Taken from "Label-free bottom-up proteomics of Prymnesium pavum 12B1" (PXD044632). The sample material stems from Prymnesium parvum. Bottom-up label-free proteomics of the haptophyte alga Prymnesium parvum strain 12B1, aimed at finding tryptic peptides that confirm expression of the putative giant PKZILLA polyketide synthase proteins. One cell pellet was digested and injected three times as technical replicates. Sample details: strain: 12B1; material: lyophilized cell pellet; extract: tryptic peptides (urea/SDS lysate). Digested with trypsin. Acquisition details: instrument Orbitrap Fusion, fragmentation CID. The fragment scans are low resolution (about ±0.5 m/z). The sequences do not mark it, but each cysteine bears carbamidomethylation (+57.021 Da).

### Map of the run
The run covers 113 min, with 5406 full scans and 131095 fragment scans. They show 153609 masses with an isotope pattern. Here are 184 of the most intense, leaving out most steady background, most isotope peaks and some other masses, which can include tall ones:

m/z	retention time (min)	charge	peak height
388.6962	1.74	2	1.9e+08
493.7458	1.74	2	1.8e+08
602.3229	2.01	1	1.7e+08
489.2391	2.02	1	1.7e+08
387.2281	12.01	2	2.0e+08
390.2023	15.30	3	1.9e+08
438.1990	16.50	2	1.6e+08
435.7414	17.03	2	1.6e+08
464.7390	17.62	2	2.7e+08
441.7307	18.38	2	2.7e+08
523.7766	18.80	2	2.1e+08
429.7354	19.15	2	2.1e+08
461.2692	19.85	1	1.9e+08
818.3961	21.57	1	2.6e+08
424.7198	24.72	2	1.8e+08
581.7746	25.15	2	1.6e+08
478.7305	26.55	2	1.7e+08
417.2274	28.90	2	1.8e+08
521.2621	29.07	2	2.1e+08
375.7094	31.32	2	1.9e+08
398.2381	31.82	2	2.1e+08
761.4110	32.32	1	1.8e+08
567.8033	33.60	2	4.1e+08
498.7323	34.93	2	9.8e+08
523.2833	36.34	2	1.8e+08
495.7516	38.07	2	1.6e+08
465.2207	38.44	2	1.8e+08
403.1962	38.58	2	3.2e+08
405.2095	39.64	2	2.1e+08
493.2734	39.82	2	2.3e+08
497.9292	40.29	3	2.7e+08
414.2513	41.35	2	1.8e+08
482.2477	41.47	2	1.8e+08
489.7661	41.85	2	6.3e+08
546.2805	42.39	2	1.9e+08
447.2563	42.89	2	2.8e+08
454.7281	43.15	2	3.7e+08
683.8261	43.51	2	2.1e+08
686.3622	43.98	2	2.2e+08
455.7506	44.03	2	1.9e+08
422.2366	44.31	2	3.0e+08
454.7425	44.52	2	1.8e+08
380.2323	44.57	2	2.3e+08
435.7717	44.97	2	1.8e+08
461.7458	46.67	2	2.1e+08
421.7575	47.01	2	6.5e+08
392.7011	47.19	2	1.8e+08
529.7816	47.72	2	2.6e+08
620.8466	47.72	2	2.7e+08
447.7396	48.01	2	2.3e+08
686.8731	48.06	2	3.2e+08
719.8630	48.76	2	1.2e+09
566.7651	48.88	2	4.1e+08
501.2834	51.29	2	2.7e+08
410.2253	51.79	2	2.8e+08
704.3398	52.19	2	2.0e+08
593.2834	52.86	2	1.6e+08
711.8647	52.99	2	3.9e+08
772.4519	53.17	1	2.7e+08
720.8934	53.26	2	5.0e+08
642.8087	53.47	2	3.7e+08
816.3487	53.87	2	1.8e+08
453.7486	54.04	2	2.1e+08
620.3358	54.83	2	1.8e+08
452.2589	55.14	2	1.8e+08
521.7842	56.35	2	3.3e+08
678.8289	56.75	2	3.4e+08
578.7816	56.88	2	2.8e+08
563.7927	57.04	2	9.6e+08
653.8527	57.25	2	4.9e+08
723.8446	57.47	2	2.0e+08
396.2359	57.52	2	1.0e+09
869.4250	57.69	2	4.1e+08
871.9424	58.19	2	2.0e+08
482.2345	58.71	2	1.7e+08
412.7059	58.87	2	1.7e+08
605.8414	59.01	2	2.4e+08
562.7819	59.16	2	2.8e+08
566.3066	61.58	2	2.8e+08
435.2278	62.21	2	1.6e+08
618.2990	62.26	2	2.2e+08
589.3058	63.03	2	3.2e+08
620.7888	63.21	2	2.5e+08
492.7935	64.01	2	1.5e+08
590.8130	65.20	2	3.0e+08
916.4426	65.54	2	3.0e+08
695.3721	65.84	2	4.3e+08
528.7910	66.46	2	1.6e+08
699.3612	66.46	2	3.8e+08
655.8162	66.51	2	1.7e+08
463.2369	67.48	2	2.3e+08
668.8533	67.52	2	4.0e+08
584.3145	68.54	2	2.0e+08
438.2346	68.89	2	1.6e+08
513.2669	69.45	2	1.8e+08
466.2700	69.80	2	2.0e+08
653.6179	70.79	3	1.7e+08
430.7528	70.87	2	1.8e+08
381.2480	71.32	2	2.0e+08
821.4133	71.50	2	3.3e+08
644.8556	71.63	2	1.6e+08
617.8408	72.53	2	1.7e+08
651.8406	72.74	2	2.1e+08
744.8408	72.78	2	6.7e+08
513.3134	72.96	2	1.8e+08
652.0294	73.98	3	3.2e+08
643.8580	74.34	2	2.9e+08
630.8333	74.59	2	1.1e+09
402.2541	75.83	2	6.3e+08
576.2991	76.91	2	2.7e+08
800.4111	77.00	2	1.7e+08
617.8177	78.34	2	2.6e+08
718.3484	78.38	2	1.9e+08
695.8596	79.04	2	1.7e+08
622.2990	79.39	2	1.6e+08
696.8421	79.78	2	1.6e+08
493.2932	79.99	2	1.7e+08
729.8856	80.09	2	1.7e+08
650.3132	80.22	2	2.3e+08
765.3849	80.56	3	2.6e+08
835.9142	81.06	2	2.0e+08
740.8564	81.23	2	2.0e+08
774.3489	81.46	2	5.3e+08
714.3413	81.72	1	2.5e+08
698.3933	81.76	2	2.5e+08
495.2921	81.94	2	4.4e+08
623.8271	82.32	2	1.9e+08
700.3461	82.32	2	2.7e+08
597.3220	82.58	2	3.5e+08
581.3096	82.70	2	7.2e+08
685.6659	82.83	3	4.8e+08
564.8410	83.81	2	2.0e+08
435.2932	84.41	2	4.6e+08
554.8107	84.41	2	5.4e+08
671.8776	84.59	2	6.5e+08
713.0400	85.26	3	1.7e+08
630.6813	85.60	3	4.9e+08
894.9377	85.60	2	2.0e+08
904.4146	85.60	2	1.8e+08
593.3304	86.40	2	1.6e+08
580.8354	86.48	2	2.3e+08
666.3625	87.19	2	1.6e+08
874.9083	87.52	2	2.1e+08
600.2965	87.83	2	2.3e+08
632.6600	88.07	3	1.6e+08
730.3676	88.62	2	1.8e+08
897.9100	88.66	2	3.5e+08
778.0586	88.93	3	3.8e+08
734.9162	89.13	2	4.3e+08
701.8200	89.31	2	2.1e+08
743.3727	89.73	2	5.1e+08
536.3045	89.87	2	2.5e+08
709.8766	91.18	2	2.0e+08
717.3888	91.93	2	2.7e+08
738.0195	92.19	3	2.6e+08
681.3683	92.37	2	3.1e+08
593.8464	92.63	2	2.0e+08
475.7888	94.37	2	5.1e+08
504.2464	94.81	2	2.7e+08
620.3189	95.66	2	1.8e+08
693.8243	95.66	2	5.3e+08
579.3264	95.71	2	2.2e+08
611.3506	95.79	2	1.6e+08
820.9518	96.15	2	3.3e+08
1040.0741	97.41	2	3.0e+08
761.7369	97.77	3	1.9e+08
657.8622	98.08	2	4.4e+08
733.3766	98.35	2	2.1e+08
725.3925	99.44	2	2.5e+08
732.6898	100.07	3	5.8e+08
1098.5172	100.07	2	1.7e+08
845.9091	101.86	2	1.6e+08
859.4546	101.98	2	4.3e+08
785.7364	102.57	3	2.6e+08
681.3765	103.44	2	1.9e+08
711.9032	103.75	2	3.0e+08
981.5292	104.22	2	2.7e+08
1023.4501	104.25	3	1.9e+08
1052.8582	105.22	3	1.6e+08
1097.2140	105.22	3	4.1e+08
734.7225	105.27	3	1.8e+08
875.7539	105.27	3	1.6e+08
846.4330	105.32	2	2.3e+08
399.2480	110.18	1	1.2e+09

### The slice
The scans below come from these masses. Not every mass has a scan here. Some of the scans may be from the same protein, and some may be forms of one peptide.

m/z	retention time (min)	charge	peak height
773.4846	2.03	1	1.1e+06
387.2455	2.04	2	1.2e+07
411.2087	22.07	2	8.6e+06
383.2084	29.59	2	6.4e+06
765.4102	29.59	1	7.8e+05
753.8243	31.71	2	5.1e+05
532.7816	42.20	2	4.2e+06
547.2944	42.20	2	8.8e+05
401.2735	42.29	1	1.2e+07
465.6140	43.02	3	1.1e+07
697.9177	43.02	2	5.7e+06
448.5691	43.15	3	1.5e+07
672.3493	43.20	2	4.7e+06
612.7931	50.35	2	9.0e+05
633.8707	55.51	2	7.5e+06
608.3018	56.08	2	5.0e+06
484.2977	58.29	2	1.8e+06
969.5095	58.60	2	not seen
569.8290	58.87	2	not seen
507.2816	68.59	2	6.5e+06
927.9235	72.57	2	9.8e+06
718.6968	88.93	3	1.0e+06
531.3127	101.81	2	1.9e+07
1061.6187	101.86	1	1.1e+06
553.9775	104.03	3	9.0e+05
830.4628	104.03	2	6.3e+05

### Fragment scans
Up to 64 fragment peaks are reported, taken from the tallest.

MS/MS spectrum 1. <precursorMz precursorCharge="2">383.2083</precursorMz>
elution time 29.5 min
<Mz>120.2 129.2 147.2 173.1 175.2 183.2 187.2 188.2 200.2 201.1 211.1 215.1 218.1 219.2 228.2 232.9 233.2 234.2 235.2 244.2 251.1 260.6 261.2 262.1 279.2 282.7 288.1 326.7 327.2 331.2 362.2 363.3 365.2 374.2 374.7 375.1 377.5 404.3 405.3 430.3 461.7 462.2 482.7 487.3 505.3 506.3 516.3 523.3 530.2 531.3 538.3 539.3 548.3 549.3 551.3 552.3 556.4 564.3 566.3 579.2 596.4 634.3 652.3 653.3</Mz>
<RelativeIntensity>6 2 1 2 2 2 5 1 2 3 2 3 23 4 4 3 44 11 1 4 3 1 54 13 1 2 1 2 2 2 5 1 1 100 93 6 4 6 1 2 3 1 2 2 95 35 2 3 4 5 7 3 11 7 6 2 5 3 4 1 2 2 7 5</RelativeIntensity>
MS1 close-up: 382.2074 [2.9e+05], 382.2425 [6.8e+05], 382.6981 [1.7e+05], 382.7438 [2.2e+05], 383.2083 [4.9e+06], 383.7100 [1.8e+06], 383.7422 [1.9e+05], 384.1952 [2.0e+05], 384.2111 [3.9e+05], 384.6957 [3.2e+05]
Suggested sequence: LFTADAK
Estimated probability: 0.95
Fragment matches:
y2	218.1
y4	404.3
y5	505.3
y6	652.3
b2	261.2
b3	362.2
b5	548.3
y2-NH3	201.1
y5-H2O	487.3
b5-H2O	530.2
a2	233.2
precursor-H2O²⁺	374.2
F immonium	120.2
b3 isotope	363.3
y4 isotope	405.3
y5 isotope	506.3

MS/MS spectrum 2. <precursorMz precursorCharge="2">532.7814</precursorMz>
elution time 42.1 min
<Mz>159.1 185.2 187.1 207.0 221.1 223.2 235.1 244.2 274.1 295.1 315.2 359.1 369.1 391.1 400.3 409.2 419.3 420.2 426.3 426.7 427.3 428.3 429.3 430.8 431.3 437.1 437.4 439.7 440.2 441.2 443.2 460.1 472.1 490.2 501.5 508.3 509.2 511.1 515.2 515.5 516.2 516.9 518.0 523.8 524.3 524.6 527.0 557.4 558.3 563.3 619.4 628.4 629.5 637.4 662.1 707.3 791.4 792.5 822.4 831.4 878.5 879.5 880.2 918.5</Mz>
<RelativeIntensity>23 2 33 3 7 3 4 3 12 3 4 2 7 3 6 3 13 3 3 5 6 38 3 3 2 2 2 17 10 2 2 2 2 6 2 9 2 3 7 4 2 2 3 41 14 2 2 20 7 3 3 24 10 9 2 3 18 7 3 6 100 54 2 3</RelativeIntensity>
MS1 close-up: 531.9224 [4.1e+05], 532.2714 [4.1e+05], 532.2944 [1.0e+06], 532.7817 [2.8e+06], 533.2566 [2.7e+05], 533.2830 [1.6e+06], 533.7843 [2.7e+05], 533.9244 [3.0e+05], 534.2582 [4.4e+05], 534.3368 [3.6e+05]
Suggested sequence: SVSYAEPIAK
Estimated probability: 0.99
Fragment matches:
y4	428.3
y5	557.4
y6	628.4
y7	791.4
y8	878.5
y8²⁺	439.7
b2	187.1
b3	274.1
b5	508.3
b6	637.4
b9	918.5
b4-H2O	419.3
b5-H2O	490.2
a2	159.1
a4	409.2
precursor-H2O²⁺	523.8
y4 isotope	429.3
b5 isotope	509.2
y5 isotope	558.3
y6 isotope	629.5
y7 isotope	792.5
y8 isotope	879.5

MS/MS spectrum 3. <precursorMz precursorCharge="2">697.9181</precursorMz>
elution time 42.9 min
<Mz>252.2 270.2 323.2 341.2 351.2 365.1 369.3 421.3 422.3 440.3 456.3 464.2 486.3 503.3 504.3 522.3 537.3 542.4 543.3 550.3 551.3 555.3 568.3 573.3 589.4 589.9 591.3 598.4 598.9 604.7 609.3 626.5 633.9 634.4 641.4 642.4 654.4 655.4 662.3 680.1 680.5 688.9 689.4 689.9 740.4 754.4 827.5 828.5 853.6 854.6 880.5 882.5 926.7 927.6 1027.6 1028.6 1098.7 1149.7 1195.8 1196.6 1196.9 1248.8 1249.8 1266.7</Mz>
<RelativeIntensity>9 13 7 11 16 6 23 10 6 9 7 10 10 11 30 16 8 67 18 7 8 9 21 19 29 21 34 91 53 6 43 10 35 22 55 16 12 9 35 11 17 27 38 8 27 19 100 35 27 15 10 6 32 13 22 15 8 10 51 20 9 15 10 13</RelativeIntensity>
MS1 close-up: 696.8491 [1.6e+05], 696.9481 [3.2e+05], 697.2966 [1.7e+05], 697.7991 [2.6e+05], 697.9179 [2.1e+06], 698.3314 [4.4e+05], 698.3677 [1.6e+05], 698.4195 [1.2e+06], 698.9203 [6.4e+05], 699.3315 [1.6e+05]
Suggested sequence: KAPATVSVVPAGAVK
Estimated probability: 0.99
Fragment matches:
y6	542.4
y7	641.4
y8	740.4
y9	827.5
y10	926.7
y11	1027.6
y12	1098.7
y13	1195.8
y13²⁺	598.4
y14	1266.7
y14²⁺	633.9
b6	568.3
b8	754.4
b9	853.6
b13	1149.7
b14	1248.8
b4-NH3	351.2
b6-H2O	550.3
b6-NH3	551.3
precursor-H2O²⁺	689.4
y6 isotope	543.3
y7 isotope	642.4
y9 isotope	828.5
b9 isotope	854.6
y10 isotope	927.6
y11 isotope	1028.6
y13 isotope	1196.6
b14 isotope	1249.8

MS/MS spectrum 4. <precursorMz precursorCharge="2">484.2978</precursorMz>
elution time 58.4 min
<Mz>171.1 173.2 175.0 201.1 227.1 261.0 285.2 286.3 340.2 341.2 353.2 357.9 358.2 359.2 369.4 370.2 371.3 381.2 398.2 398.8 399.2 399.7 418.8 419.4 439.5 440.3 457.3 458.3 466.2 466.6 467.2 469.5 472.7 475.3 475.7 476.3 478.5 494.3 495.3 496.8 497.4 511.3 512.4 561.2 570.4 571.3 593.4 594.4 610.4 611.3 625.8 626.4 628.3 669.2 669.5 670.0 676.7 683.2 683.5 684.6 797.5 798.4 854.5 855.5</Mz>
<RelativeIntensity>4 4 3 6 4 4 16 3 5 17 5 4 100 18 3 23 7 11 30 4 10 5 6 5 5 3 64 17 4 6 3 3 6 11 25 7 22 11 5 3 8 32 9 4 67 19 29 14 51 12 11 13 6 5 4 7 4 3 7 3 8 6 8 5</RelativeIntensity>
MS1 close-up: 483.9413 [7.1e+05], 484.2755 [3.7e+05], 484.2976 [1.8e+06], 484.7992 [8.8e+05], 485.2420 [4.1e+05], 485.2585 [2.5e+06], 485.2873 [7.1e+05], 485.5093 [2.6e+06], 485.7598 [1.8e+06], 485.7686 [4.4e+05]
Suggested sequence: IGNLLVPNK
Estimated probability: 0.99
Fragment matches:
y3	358.2
y4	457.3
y5	570.4
y6	683.5
y7	797.5
y8	854.5
b2	171.1
b3	285.2
b4	398.2
b5	511.3
b6	610.4
y3-H2O	340.2
y3-NH3	341.2
y4-NH3	440.3
b4-NH3	381.2
b5-NH3	494.3
b6-NH3	593.4
a4	370.2
precursor-H2O²⁺	475.3
y3 isotope	359.2
y4 isotope	458.3
b5 isotope	512.4
y5 isotope	571.3
b6-NH3 isotope	594.4
b6 isotope	611.3
y6 isotope	684.6
y8 isotope	855.5

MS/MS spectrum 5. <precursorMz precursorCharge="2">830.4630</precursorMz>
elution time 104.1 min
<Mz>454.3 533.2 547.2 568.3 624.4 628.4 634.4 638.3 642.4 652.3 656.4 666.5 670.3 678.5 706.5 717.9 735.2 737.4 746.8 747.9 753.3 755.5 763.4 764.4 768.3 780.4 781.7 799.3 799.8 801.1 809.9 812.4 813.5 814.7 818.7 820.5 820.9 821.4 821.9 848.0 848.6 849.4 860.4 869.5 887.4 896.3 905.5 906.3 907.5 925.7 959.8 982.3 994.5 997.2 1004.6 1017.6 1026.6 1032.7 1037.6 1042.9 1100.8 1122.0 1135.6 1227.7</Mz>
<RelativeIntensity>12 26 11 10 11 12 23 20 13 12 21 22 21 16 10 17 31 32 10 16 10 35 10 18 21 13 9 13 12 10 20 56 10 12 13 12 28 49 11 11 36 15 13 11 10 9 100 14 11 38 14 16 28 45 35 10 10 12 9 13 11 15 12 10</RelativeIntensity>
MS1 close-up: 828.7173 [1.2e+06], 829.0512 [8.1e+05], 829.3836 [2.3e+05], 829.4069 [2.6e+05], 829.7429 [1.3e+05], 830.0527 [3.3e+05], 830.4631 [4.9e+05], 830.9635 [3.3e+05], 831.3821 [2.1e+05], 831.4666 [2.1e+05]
Suggested sequence: ISAVTALVGLTTTEAGR
Estimated probability: 0.90
Fragment matches:
y5	533.2
y6	634.4
y7	735.2
y8	848.6
y9	905.5
y10	1004.6
b7	656.4
b8	755.5
b9	812.4
b10	925.7
b11	1026.6
b5-H2O	454.3
b7-H2O	638.3
b8-H2O	737.4
b10-H2O	907.5
a7	628.4
precursor-H2O²⁺	821.4
b9 isotope	813.5
y9 isotope	906.3

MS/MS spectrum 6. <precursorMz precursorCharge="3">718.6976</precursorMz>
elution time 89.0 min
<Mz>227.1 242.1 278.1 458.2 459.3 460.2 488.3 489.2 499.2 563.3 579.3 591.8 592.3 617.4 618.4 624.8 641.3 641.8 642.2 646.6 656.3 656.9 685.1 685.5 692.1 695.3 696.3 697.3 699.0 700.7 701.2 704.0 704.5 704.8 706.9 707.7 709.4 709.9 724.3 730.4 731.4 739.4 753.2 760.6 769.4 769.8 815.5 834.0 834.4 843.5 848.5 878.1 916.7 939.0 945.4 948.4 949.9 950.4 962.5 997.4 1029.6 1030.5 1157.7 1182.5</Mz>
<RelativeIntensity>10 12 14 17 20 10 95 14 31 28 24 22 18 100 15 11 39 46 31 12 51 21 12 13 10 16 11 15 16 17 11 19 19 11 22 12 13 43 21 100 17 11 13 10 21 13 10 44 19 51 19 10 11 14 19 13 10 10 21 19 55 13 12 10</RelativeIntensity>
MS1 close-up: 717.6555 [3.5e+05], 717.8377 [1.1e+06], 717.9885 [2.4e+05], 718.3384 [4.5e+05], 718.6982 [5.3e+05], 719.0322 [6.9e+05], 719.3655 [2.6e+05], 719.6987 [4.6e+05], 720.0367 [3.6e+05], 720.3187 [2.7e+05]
Suggested sequence: YPSHAEALQQGELLEPLMK
Estimated probability: 0.99
Fragment matches:
y2	278.1
y4	488.3
y5	617.4
y6	730.4
y7	843.5
y9	1029.6
y10	1157.7
y10²⁺	579.3
b9	997.4
b9²⁺	499.2
b10²⁺	563.3
b11	1182.5
b11²⁺	591.8
b12²⁺	656.3
b14²⁺	769.4
b15²⁺	834.0
b13-H2O²⁺	704.0
y4 isotope	489.2
y5 isotope	618.4
y6 isotope	731.4
y9 isotope	1030.5

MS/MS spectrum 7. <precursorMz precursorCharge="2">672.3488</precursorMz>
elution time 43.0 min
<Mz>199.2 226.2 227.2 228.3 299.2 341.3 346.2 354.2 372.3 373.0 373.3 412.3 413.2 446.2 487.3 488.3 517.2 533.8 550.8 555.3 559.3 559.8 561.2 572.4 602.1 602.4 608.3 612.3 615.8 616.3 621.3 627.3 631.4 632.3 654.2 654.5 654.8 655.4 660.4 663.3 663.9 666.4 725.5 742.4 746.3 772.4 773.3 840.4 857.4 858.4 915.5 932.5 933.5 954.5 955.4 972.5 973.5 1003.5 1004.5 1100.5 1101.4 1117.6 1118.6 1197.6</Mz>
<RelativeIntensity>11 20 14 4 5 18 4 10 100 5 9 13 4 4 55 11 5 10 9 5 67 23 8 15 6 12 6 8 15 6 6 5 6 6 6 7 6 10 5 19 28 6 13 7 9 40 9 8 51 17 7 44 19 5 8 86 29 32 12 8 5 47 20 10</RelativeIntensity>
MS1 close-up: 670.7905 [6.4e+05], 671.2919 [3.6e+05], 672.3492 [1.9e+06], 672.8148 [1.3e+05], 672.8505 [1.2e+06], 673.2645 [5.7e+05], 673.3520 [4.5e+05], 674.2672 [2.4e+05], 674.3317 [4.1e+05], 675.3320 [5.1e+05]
Suggested sequence: LLNACGLDDPKK
Estimated probability: 0.99
Fragment matches:
y3	372.3
y4	487.3
y5	602.4
y7	772.4
y8	932.5
y9	1003.5
y10	1117.6
y10²⁺	559.3
y11²⁺	615.8
b2	227.2
b3	341.3
b4	412.3
b5	572.4
b7	742.4
b8	857.4
b9	972.5
b11	1197.6
y3-H2O	354.2
y8-NH3	915.5
y10-NH3	1100.5
b5-NH3	555.3
b6-NH3	612.3
b7-NH3	725.5
b8-NH3	840.4
b9-H2O	954.5
b9-NH3	955.4
a2	199.2
precursor-H2O²⁺	663.3
b4 isotope	413.2
y4 isotope	488.3
y7 isotope	773.3
b8 isotope	858.4
y8 isotope	933.5
b9 isotope	973.5
y9 isotope	1004.5
y10-NH3 isotope	1101.4
y10 isotope	1118.6

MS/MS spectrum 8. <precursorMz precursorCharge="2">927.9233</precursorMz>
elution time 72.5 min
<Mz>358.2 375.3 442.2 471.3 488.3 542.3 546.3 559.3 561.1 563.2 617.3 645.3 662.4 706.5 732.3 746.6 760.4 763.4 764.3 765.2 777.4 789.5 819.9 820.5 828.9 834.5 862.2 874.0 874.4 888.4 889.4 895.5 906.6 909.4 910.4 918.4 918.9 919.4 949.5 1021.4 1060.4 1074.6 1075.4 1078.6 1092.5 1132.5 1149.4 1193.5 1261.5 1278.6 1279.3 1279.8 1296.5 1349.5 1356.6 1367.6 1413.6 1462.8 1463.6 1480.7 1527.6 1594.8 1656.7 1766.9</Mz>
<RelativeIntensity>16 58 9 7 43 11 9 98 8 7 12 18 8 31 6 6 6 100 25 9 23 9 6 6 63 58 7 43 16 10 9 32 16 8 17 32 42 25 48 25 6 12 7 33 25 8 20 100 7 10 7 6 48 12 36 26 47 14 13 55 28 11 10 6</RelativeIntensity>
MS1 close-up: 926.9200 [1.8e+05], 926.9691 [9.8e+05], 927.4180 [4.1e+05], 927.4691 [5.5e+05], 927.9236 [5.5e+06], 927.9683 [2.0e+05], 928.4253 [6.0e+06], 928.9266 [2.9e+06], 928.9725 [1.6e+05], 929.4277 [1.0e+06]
Suggested sequence: VVENGYDEDAGFAINGGK
Estimated probability: 0.99
Fragment matches:
y4	375.3
y5	488.3
y6	559.3
y7	706.5
y8	763.4
y9	834.5
y10	949.5
y11	1078.6
y12	1193.5
y13	1356.6
y14	1413.6
y15	1527.6
y16	1656.7
y16²⁺	828.9
b4	442.2
b6	662.4
b7	777.4
b8	906.6
b9	1021.4
b10	1092.5
b11	1149.4
b12	1296.5
b13	1367.6
b14	1480.7
b15	1594.8
y4-NH3	358.2
y6-NH3	542.3
y11-H2O	1060.4
y16-H2O²⁺	819.9
b6-NH3	645.3
b7-NH3	760.4
b8-H2O	888.4
b10-H2O	1074.6
b11-NH3	1132.5
b12-H2O	1278.6
b13-H2O	1349.5
b14-H2O	1462.8
precursor-H2O²⁺	918.9
y8 isotope	764.3

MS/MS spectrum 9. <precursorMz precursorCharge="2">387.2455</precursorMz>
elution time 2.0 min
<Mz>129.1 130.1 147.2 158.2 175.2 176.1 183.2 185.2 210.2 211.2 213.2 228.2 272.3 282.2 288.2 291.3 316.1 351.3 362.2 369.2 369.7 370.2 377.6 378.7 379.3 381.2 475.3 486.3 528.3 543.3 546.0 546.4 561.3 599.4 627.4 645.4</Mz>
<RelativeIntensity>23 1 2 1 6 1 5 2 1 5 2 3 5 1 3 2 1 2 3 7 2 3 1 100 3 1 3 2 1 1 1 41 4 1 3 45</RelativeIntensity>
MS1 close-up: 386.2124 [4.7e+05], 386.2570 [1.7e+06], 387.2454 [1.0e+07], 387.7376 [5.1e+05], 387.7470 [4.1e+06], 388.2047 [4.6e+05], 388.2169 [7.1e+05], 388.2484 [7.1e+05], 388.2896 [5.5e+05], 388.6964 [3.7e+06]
Suggested sequence: KVALAGSK
Estimated probability: 0.99
Fragment matches:
y4	362.2
y5	475.3
y6	546.4
y7	645.4
b2	228.2
y1-H2O	129.1
b2-NH3	211.2
precursor-H2O²⁺	378.7

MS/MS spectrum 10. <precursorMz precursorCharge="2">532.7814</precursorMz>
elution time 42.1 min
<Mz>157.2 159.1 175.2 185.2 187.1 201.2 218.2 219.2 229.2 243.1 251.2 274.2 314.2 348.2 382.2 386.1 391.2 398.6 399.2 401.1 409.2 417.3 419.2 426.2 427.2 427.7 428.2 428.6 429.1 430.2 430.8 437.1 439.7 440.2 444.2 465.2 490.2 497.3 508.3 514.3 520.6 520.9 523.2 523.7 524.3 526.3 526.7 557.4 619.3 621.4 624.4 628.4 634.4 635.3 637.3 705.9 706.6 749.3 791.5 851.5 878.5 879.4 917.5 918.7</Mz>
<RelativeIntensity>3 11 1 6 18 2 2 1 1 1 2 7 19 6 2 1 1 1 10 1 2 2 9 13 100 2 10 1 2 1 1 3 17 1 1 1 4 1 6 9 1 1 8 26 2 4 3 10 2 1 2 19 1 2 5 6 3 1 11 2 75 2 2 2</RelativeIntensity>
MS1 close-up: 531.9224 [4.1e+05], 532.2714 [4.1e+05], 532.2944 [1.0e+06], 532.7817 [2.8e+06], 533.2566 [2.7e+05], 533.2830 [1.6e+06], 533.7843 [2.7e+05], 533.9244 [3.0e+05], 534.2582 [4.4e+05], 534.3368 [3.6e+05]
Same precursor as scan 2 and at about the same time. The peaks in common include that scan's b5, b6, b9, y5, y6, y7, y8 and y8²⁺.
Suggested sequence: SVSYAEPIAK
Estimated probability: 0.99
Fragment matches:
y5	557.4
y6	628.4
y7	791.5
y8	878.5
y8²⁺	439.7
b2	187.1
b3	274.2
b4	437.1
b5	508.3
b6	637.3
b9	918.7
y3-NH3	314.2
b4-H2O	419.2
b5-H2O	490.2
a2	159.1
precursor-H2O²⁺	523.7
y8 isotope	879.4

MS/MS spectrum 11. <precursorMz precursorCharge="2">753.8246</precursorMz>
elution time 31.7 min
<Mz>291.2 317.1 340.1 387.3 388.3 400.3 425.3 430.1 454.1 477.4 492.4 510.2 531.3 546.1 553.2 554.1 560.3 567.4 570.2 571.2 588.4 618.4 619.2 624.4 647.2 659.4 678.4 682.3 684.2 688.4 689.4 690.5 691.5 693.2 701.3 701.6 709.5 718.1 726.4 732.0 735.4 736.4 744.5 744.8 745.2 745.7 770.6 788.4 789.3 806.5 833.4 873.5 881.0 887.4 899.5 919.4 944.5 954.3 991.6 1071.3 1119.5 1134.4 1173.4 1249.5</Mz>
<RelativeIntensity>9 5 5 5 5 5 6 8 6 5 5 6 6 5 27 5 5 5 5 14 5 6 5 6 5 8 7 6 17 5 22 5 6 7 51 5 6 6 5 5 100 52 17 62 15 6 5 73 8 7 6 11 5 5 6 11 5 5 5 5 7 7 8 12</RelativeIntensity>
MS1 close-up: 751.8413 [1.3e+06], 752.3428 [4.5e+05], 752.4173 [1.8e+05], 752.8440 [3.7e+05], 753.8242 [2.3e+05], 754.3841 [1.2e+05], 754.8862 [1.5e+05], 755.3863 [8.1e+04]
Suggested sequence: QEDGGTMSPSEAAAR
Estimated probability: 0.99
Fragment matches:
y3	317.1
y4	388.3
y7	701.3
y8	788.4
y9	919.4
y12	1134.4
y13	1249.5
b4	430.1
b6	588.4
b11	1119.5
y7-NH3	684.2
b6-H2O	570.2
b6-NH3	571.2
b12-NH3	1173.4
precursor-H2O²⁺	744.8

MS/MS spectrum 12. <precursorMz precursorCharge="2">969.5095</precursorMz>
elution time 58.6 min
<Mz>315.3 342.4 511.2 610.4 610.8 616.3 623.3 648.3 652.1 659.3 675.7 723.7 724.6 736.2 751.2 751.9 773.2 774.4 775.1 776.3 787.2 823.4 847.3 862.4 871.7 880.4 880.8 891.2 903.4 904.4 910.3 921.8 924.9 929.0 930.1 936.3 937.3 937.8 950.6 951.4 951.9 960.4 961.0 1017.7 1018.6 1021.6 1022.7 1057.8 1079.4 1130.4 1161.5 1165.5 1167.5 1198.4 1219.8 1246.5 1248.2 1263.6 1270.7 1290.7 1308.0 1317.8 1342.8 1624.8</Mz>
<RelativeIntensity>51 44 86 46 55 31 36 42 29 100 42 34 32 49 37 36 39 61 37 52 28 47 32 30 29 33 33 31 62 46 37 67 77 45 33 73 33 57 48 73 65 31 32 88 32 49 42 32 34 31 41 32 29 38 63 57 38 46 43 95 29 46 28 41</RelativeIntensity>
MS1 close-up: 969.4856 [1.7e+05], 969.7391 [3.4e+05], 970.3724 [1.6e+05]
Suggested sequence: IFLHHSSVPFSTGAAAPAK
Estimated probability: 0.90
Fragment matches:
y3	315.3
y9	773.2
y11	1017.7
y14	1290.7
b4	511.2
b5	648.3
b8	921.8
precursor-H2O²⁺	960.4

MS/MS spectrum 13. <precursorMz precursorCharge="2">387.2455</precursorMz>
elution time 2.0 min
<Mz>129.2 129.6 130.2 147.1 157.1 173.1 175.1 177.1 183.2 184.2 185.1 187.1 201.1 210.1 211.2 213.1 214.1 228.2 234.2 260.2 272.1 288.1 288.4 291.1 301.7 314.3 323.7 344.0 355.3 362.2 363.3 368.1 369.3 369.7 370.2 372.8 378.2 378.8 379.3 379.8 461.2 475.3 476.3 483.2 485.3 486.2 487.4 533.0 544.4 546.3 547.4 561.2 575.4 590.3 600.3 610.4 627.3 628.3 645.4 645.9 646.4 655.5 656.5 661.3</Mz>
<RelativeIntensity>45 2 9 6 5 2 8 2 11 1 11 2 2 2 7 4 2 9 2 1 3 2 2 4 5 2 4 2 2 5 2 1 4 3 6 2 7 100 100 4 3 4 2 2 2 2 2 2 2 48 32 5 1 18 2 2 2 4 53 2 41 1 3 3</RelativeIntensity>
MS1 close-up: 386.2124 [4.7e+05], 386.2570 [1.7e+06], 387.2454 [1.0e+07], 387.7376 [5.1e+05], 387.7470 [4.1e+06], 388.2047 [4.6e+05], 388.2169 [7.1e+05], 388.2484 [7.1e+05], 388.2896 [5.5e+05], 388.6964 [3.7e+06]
The same precursor as scan 9 and at about the same time. Recurring here: that scan's b2, y4, y5, y6 and y7.
Suggested sequence: KVALAGSK
Estimated probability: 0.99
Fragment matches:
y1	147.1
y2	234.2
y3	291.1
y4	362.2
y5	475.3
y6	546.3
y7	645.4
b2	228.2
y1-H2O	129.2
b2-H2O	210.1
b2-NH3	211.2

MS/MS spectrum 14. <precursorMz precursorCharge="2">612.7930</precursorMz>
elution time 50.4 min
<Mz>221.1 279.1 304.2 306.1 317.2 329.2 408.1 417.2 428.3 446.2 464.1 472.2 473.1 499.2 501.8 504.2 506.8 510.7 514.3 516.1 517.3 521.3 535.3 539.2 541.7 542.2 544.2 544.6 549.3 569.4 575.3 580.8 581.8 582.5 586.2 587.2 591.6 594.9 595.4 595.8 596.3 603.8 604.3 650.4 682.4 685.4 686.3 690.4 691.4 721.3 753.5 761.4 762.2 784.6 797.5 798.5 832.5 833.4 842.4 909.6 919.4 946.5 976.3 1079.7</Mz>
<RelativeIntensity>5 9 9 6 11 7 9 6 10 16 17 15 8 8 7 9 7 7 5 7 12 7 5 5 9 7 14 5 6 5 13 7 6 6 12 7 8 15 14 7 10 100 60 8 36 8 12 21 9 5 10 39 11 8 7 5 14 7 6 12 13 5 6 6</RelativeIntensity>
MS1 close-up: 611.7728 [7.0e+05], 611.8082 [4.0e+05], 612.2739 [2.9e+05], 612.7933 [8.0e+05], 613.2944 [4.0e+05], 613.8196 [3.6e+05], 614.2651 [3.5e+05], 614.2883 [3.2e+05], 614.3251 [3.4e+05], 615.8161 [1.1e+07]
Suggested sequence: FGTSAADASLER
Estimated probability: 0.99
Fragment matches:
y2	304.2
y3	417.2
y4	504.2
y5	575.3
y6	690.4
y7	761.4
y8	832.5
y9	919.4
b3	306.1
b5	464.1
b6	535.3
b7	650.4
b8	721.3
b5-H2O	446.2
b6-H2O	517.3
precursor-H2O²⁺	603.8
y6 isotope	691.4
y8 isotope	833.4

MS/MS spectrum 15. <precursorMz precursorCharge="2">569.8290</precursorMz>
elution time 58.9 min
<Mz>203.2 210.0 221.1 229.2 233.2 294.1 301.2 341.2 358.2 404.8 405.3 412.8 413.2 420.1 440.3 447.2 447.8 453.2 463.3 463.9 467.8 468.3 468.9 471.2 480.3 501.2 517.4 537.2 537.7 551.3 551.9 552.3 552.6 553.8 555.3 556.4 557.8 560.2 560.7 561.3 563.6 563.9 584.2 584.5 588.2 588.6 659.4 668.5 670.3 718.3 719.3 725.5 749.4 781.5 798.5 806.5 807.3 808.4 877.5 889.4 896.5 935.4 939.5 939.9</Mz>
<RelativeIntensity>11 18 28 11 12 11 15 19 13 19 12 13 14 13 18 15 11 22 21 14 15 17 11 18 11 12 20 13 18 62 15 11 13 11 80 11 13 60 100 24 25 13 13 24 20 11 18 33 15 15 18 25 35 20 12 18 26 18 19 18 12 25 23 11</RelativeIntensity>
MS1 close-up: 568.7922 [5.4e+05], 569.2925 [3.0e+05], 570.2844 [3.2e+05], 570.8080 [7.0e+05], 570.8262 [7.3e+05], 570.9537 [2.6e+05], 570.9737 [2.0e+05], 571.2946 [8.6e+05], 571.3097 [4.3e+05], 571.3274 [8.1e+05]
Suggested sequence: NAATILPPVSR
Estimated probability: 0.90
Fragment matches:
y5	555.3
y6	668.5
y7	781.5
b4	358.2
b5	471.2
b9	877.5
y4-H2O	440.3
b4-NH3	341.2
a3	229.2
precursor-H2O²⁺	560.7
y5 isotope	556.4

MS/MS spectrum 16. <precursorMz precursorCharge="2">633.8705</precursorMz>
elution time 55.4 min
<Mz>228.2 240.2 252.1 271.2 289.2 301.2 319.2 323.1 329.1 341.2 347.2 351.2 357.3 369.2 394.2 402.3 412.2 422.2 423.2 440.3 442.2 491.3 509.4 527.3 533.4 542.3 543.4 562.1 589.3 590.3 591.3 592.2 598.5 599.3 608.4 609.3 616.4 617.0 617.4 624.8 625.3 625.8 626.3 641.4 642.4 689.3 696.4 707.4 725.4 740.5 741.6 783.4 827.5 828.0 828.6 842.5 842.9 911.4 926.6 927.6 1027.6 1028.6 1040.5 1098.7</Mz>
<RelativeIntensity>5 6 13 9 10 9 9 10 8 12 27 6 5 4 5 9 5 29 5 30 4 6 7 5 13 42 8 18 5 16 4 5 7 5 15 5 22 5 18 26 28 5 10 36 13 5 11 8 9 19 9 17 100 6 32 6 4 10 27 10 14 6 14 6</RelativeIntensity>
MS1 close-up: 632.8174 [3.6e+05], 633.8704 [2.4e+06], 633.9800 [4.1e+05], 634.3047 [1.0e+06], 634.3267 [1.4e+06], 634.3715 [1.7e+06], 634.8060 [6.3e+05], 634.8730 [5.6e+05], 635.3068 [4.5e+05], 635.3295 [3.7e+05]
Against scan 3, this peptide measures about 128.10 Da lighter. Shared peaks include that scan's y6, y7, y8, y9, y10, y11 and y12. Moved by the same mass: that scan's b6 to 440.3 (b5 here), b9 to 725.4 (b8 here).
Suggested sequence: APATVSVVPAGAVK
Estimated probability: 0.99
Fragment matches:
y6	542.3
y7	641.4
y8	740.5
y9	827.5
y10	926.6
y11	1027.6
y12	1098.7
b3	240.2
b4	341.2
b5	440.3
b6	527.3
b8	725.4
y2-H2O	228.2
y4-NH3	357.3
b4-H2O	323.1
b5-H2O	422.2
b6-H2O	509.4
b7-H2O	608.4
b8-H2O	707.4
a5	412.2
precursor-H2O²⁺	624.8
y6 isotope	543.4
b7-H2O isotope	609.3
y7 isotope	642.4
y8 isotope	741.6
y10 isotope	927.6
y11 isotope	1028.6

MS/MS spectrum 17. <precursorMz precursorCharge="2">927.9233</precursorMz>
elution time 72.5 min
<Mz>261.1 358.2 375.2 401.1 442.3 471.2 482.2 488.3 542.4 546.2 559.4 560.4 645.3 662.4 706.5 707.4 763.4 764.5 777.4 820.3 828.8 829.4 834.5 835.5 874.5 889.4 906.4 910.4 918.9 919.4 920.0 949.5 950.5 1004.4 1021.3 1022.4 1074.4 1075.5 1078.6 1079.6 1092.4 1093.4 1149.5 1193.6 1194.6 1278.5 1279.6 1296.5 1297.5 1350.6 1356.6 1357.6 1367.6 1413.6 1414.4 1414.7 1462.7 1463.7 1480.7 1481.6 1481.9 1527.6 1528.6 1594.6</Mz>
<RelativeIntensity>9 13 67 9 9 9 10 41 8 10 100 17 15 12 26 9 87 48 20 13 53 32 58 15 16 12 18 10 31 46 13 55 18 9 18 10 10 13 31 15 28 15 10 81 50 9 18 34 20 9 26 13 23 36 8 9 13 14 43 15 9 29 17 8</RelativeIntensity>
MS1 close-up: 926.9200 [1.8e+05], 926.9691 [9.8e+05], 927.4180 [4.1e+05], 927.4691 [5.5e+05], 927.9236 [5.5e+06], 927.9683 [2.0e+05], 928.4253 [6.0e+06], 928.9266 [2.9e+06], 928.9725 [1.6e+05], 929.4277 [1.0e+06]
Same precursor as scan 8 and at about the same time. The peaks in common include scan 8's y9, y10, y11, y12, y13, y14, y15 and y16²⁺.
Suggested sequence: VVENGYDEDAGFAINGGK
Estimated probability: 0.99
Fragment matches:
y3	261.1
y4	375.2
y5	488.3
y6	559.4
y7	706.5
y8	763.4
y9	834.5
y10	949.5
y11	1078.6
y12	1193.6
y13	1356.6
y14	1413.6
y15	1527.6
y16²⁺	828.8
b4	442.3
b6	662.4
b7	777.4
b8	906.4
b9	1021.3
b10	1092.4
b11	1149.5
b12	1296.5
b13	1367.6
b14	1480.7
b15	1594.6
y4-NH3	358.2
y6-NH3	542.4
b5-NH3	482.2
b6-NH3	645.3
b8-NH3	889.4
b9-NH3	1004.4
b10-H2O	1074.4
b10-NH3	1075.5
b12-H2O	1278.5
b12-NH3	1279.6
b13-NH3	1350.6
b14-H2O	1462.7
b14-NH3	1463.7
a5 or y5-NH3	471.2
precursor-H2O²⁺	918.9
y6 isotope	560.4
y8 isotope	764.5
y9 isotope	835.5
y10 isotope	950.5
b9 isotope	1022.4
y11 isotope	1079.6
b10 isotope	1093.4
y12 isotope	1194.6
b12 isotope	1297.5
y13 isotope	1357.6
b14 isotope	1481.6
y15 isotope	1528.6

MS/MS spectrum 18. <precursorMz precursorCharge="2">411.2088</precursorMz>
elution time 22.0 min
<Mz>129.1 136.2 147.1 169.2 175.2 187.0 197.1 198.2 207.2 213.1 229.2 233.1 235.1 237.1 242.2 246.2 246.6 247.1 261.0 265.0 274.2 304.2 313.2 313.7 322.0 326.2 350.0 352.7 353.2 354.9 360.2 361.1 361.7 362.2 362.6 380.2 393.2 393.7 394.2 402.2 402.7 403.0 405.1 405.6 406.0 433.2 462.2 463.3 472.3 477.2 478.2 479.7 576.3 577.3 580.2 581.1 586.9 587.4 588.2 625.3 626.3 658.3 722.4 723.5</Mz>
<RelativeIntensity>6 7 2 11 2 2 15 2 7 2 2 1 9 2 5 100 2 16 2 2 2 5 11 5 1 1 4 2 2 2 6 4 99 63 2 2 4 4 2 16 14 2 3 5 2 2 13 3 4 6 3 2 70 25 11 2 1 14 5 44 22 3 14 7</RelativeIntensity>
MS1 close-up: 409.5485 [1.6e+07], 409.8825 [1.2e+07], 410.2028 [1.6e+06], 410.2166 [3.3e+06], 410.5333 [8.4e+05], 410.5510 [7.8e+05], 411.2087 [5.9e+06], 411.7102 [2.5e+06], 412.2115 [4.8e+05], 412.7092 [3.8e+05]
Suggested sequence: VPYTDAR
Estimated probability: 0.99
Fragment matches:
y1	175.2
y2	246.2
y4	462.2
y5	625.3
y5²⁺	313.2
y6	722.4
y6²⁺	361.7
b2	197.1
b3	360.2
b5	576.3
a2	169.2
precursor-H2O²⁺	402.2
Y immonium	136.2
y4 isotope	463.3
b5 isotope	577.3
y5 isotope	626.3
y6 isotope	723.5

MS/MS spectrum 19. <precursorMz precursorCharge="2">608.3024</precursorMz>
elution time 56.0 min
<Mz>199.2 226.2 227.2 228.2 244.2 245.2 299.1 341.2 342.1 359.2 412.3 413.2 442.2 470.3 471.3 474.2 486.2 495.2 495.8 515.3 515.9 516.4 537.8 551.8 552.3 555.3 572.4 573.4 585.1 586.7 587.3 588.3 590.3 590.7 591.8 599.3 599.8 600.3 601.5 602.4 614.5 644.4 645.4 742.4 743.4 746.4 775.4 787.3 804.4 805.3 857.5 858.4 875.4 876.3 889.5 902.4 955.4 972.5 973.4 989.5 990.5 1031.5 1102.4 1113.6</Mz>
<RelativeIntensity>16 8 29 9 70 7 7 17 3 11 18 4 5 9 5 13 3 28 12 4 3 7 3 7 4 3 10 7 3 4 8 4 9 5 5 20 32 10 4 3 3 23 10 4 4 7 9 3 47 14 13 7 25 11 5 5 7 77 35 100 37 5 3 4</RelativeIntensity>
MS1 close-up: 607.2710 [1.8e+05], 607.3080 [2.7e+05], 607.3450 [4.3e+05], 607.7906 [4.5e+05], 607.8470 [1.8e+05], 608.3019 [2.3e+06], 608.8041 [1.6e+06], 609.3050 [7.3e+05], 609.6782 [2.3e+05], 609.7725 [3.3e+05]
Compared with scan 7, the neutral mass is about 128.09 Da lighter. Recurring here: that scan's b2, b3, b4, b5, b7, b8 and b9. Shifted by that mass: scan 7's y3 to 244.2 (y2 here), y4 to 359.2 (y3 here), y5 to 474.2 (y4 here), y7 to 644.4 (y6 here), y8 to 804.4 (y7 here).
Suggested sequence: LLNACGLDDPK
Estimated probability: 0.99
Fragment matches:
y2	244.2
y3	359.2
y4	474.2
y5	587.3
y6	644.4
y7	804.4
y8	875.4
y9	989.5
y9²⁺	495.2
y10²⁺	551.8
b2	227.2
b3	341.2
b4	412.3
b5	572.4
b7	742.4
b8	857.5
b9	972.5
y2-H2O	226.2
y7-NH3	787.3
b5-NH3	555.3
b9-NH3	955.4
a2	199.2
precursor-H2O²⁺	599.3
b4 isotope	413.2
y5 isotope	588.3
y6 isotope	645.4
y7 isotope	805.3
y8 isotope	876.3
b9 isotope	973.4
y9 isotope	990.5

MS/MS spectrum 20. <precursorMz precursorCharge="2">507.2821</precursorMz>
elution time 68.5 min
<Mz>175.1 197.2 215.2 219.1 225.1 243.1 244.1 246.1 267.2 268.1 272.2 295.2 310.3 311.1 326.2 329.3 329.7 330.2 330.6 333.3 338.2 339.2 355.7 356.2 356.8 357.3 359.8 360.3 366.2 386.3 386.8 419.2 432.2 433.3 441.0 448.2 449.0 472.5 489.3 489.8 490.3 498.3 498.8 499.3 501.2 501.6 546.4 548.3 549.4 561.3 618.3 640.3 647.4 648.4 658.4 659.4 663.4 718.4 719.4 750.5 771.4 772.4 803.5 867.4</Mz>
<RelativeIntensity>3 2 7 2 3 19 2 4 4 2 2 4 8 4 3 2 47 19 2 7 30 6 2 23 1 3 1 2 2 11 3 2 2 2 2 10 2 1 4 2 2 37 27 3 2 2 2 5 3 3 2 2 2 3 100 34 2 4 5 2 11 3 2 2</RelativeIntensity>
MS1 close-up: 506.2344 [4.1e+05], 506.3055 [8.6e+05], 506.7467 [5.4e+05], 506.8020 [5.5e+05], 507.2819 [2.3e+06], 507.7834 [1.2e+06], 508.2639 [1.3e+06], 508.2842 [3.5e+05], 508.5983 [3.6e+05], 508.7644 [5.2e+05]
Suggested sequence: ELLPLDSAR
Estimated probability: 0.99
Fragment matches:
y1	175.1
y2	246.1
y3	333.3
y4	448.2
y5	561.3
y6	658.4
y6²⁺	329.7
y7	771.4
y7²⁺	386.3
b2	243.1
b3	356.2
b2-H2O	225.1
b3-H2O	338.2
b5-H2O	548.3
b7-H2O	750.5
a2	215.2
precursor-H2O²⁺	498.3
y6 isotope	659.4
y7 isotope	772.4

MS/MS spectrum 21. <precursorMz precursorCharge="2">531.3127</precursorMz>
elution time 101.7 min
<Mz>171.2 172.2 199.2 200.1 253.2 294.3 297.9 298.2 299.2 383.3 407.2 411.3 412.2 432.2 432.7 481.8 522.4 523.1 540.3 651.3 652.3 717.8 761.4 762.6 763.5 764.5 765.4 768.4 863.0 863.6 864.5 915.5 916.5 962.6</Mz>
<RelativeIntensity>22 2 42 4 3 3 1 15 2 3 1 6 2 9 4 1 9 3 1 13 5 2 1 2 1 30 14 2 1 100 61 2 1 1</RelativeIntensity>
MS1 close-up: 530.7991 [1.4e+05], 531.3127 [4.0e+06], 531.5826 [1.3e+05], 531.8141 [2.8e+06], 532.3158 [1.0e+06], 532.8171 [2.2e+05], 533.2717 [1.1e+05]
Suggested sequence: VVVIEDLFK
Estimated probability: 0.99
Fragment matches:
y2	294.3
y3	407.2
y5	651.3
y6	764.5
y7	863.6
y7²⁺	432.2
b2	199.2
b3	298.2
b4	411.3
b8	915.5
a2	171.2
a4	383.3
b4 isotope	412.2
y5 isotope	652.3
y6 isotope	765.4
y7 isotope	864.5
b8 isotope	916.5

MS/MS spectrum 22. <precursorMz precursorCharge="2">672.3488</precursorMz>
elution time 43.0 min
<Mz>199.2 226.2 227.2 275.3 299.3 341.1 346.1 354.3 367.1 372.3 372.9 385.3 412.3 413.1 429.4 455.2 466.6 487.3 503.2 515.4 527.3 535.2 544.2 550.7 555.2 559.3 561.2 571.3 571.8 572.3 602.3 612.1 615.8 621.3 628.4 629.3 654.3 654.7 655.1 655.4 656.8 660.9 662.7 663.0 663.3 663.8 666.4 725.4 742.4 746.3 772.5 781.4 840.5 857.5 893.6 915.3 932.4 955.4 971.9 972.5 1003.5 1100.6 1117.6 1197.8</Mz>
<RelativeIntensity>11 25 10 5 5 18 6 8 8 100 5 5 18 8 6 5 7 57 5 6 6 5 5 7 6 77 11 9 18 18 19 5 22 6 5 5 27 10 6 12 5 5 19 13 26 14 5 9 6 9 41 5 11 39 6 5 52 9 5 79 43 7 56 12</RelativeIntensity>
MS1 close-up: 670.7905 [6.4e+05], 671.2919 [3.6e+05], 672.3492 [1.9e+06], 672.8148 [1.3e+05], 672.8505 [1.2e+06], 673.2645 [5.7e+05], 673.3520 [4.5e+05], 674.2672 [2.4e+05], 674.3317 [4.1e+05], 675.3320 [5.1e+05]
The same precursor as scan 7 and at about the same time. Recurring here: that scan's y4, y5, y7, y8, y9, y10, y10²⁺ and y11²⁺.
Suggested sequence: LLNACGLDDPKK
Estimated probability: 0.99
Fragment matches:
y2	275.3
y3	372.3
y4	487.3
y5	602.3
y7	772.5
y8	932.4
y9	1003.5
y10	1117.6
y10²⁺	559.3
y11²⁺	615.8
b2	227.2
b3	341.1
b4	412.3
b5	572.3
b6	629.3
b7	742.4
b8	857.5
b9	972.5
y3-H2O	354.3
b5-NH3	555.2
b7-NH3	725.4
b8-NH3	840.5
b9-NH3	955.4
a2	199.2
precursor-H2O²⁺	663.3

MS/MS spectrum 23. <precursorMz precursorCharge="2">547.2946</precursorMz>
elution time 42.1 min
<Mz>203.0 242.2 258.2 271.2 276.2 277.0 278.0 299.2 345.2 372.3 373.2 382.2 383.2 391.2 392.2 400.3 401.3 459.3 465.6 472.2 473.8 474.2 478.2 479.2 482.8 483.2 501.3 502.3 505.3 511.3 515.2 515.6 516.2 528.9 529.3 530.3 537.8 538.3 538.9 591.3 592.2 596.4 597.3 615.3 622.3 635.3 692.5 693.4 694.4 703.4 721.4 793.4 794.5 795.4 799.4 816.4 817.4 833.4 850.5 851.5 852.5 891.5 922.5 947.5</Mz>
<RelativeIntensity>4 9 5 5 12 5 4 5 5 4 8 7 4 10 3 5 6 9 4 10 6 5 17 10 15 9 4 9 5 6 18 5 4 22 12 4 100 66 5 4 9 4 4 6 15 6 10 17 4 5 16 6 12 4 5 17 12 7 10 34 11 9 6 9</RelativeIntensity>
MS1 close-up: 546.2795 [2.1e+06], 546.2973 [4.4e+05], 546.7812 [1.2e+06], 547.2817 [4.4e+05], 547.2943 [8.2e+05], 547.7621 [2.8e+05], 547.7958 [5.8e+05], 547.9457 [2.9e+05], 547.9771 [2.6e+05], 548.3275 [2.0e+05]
Suggested sequence: TTGLVYSPQK
Estimated probability: 0.90
Fragment matches:
y3	372.3
y4	459.3
y5	622.3
y6	721.4
y8	891.5
b2	203.0
b4	373.2
b5	472.2
b6	635.3
b9	947.5
y2-NH3	258.2
y6-H2O	703.4
b3-H2O	242.2
a4	345.2
precursor-H2O²⁺	538.3

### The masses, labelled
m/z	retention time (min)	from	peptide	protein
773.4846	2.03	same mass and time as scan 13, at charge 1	KVALAGSK	Uncharacterized protein (A0AB34IPK7)
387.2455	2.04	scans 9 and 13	KVALAGSK	Uncharacterized protein (A0AB34IPK7)
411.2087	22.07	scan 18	VPYTDAR	SnoaL-like domain-containing protein (A0AB34JKE6)
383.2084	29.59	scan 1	LFTADAK	SnoaL-like domain-containing protein (A0AB34JKE6)
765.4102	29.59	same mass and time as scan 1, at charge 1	LFTADAK	SnoaL-like domain-containing protein (A0AB34JKE6)
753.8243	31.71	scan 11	QEDGGTMSPSEAAAR	HECT-type E3 ubiquitin transferase (A0AB34IW00)
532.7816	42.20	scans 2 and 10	SVSYAEPIAK	PCI domain-containing protein (A0AB34J1A2)
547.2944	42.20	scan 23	TTGLVYSPQK	deoxyhypusine synthase (A0AB34J3G6)
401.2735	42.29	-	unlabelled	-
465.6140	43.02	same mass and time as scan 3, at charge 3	KAPATVSVVPAGAVK	Uncharacterized protein (A0AB34IPK7)
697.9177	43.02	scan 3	KAPATVSVVPAGAVK	Uncharacterized protein (A0AB34IPK7)
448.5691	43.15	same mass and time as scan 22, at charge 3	LLNACGLDDPKK	Uncharacterized protein (A0AB34IPK7)
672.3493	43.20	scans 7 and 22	LLNACGLDDPKK	Uncharacterized protein (A0AB34IPK7)
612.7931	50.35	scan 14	FGTSAADASLER	C2 domain-containing protein (A0AB34K7U2)
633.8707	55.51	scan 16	APATVSVVPAGAVK	Uncharacterized protein (A0AB34IPK7)
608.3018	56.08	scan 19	LLNACGLDDPK	Uncharacterized protein (A0AB34IPK7)
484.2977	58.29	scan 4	IGNLLVPNK	deoxyhypusine synthase (A0AB34J3G6)
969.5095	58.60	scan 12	IFLHHSSVPFSTGAAAPAK	Uncharacterized protein (A0AB34IPK7)
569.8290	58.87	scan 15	NAATILPPVSR	C2 domain-containing protein (A0AB34K7U2)
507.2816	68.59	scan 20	ELLPLDSAR	SnoaL-like domain-containing protein (A0AB34JKE6)
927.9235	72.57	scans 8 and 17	VVENGYDEDAGFAINGGK	Uncharacterized protein (A0AB34IPK7)
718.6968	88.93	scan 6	YPSHAEALQQGELLEPLMK	HECT-type E3 ubiquitin transferase (A0AB34IW00)
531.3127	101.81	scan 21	VVVIEDLFK	Uncharacterized protein (A0AB34IPK7)
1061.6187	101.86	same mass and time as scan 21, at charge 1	VVVIEDLFK	Uncharacterized protein (A0AB34IPK7)
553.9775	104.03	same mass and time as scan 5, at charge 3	ISAVTALVGLTTTEAGR	HECT-type E3 ubiquitin transferase (A0AB34IW00)
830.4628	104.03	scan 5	ISAVTALVGLTTTEAGR	HECT-type E3 ubiquitin transferase (A0AB34IW00)

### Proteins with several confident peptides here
- Scans 1, 18 and 20: 3 peptides of SnoaL-like domain-containing protein (AB1Y20_021367, A0AB34JKE6). These scans cover residues 114-120, 147-153 and 204-212 of its 232 residues.
- Scans 3, 7, 8, 9, 12, 13, 16, 17, 19, 21 and 22: 8 peptides of Uncharacterized protein (AB1Y20_011260, A0AB34IPK7). These scans cover residues 43-57, 73-93, 196-213, 267-285 and 289-296 of its 296 residues.
- Scans 4 and 23: 2 peptides of deoxyhypusine synthase (AB1Y20_005156, A0AB34J3G6). These scans cover residues 144-152 and 174-183 of its 345 residues.
- Scans 5, 6 and 11: 3 peptides of HECT-type E3 ubiquitin transferase (AB1Y20_007617, A0AB34IW00). These scans cover residues 308-326, 337-353 and 1050-1064 of its 1713 residues.
- Scans 14 and 15: 2 peptides of C2 domain-containing protein (AB1Y20_000837, A0AB34K7U2). These scans cover residues 536-547 and 902-912 of its 1472 residues.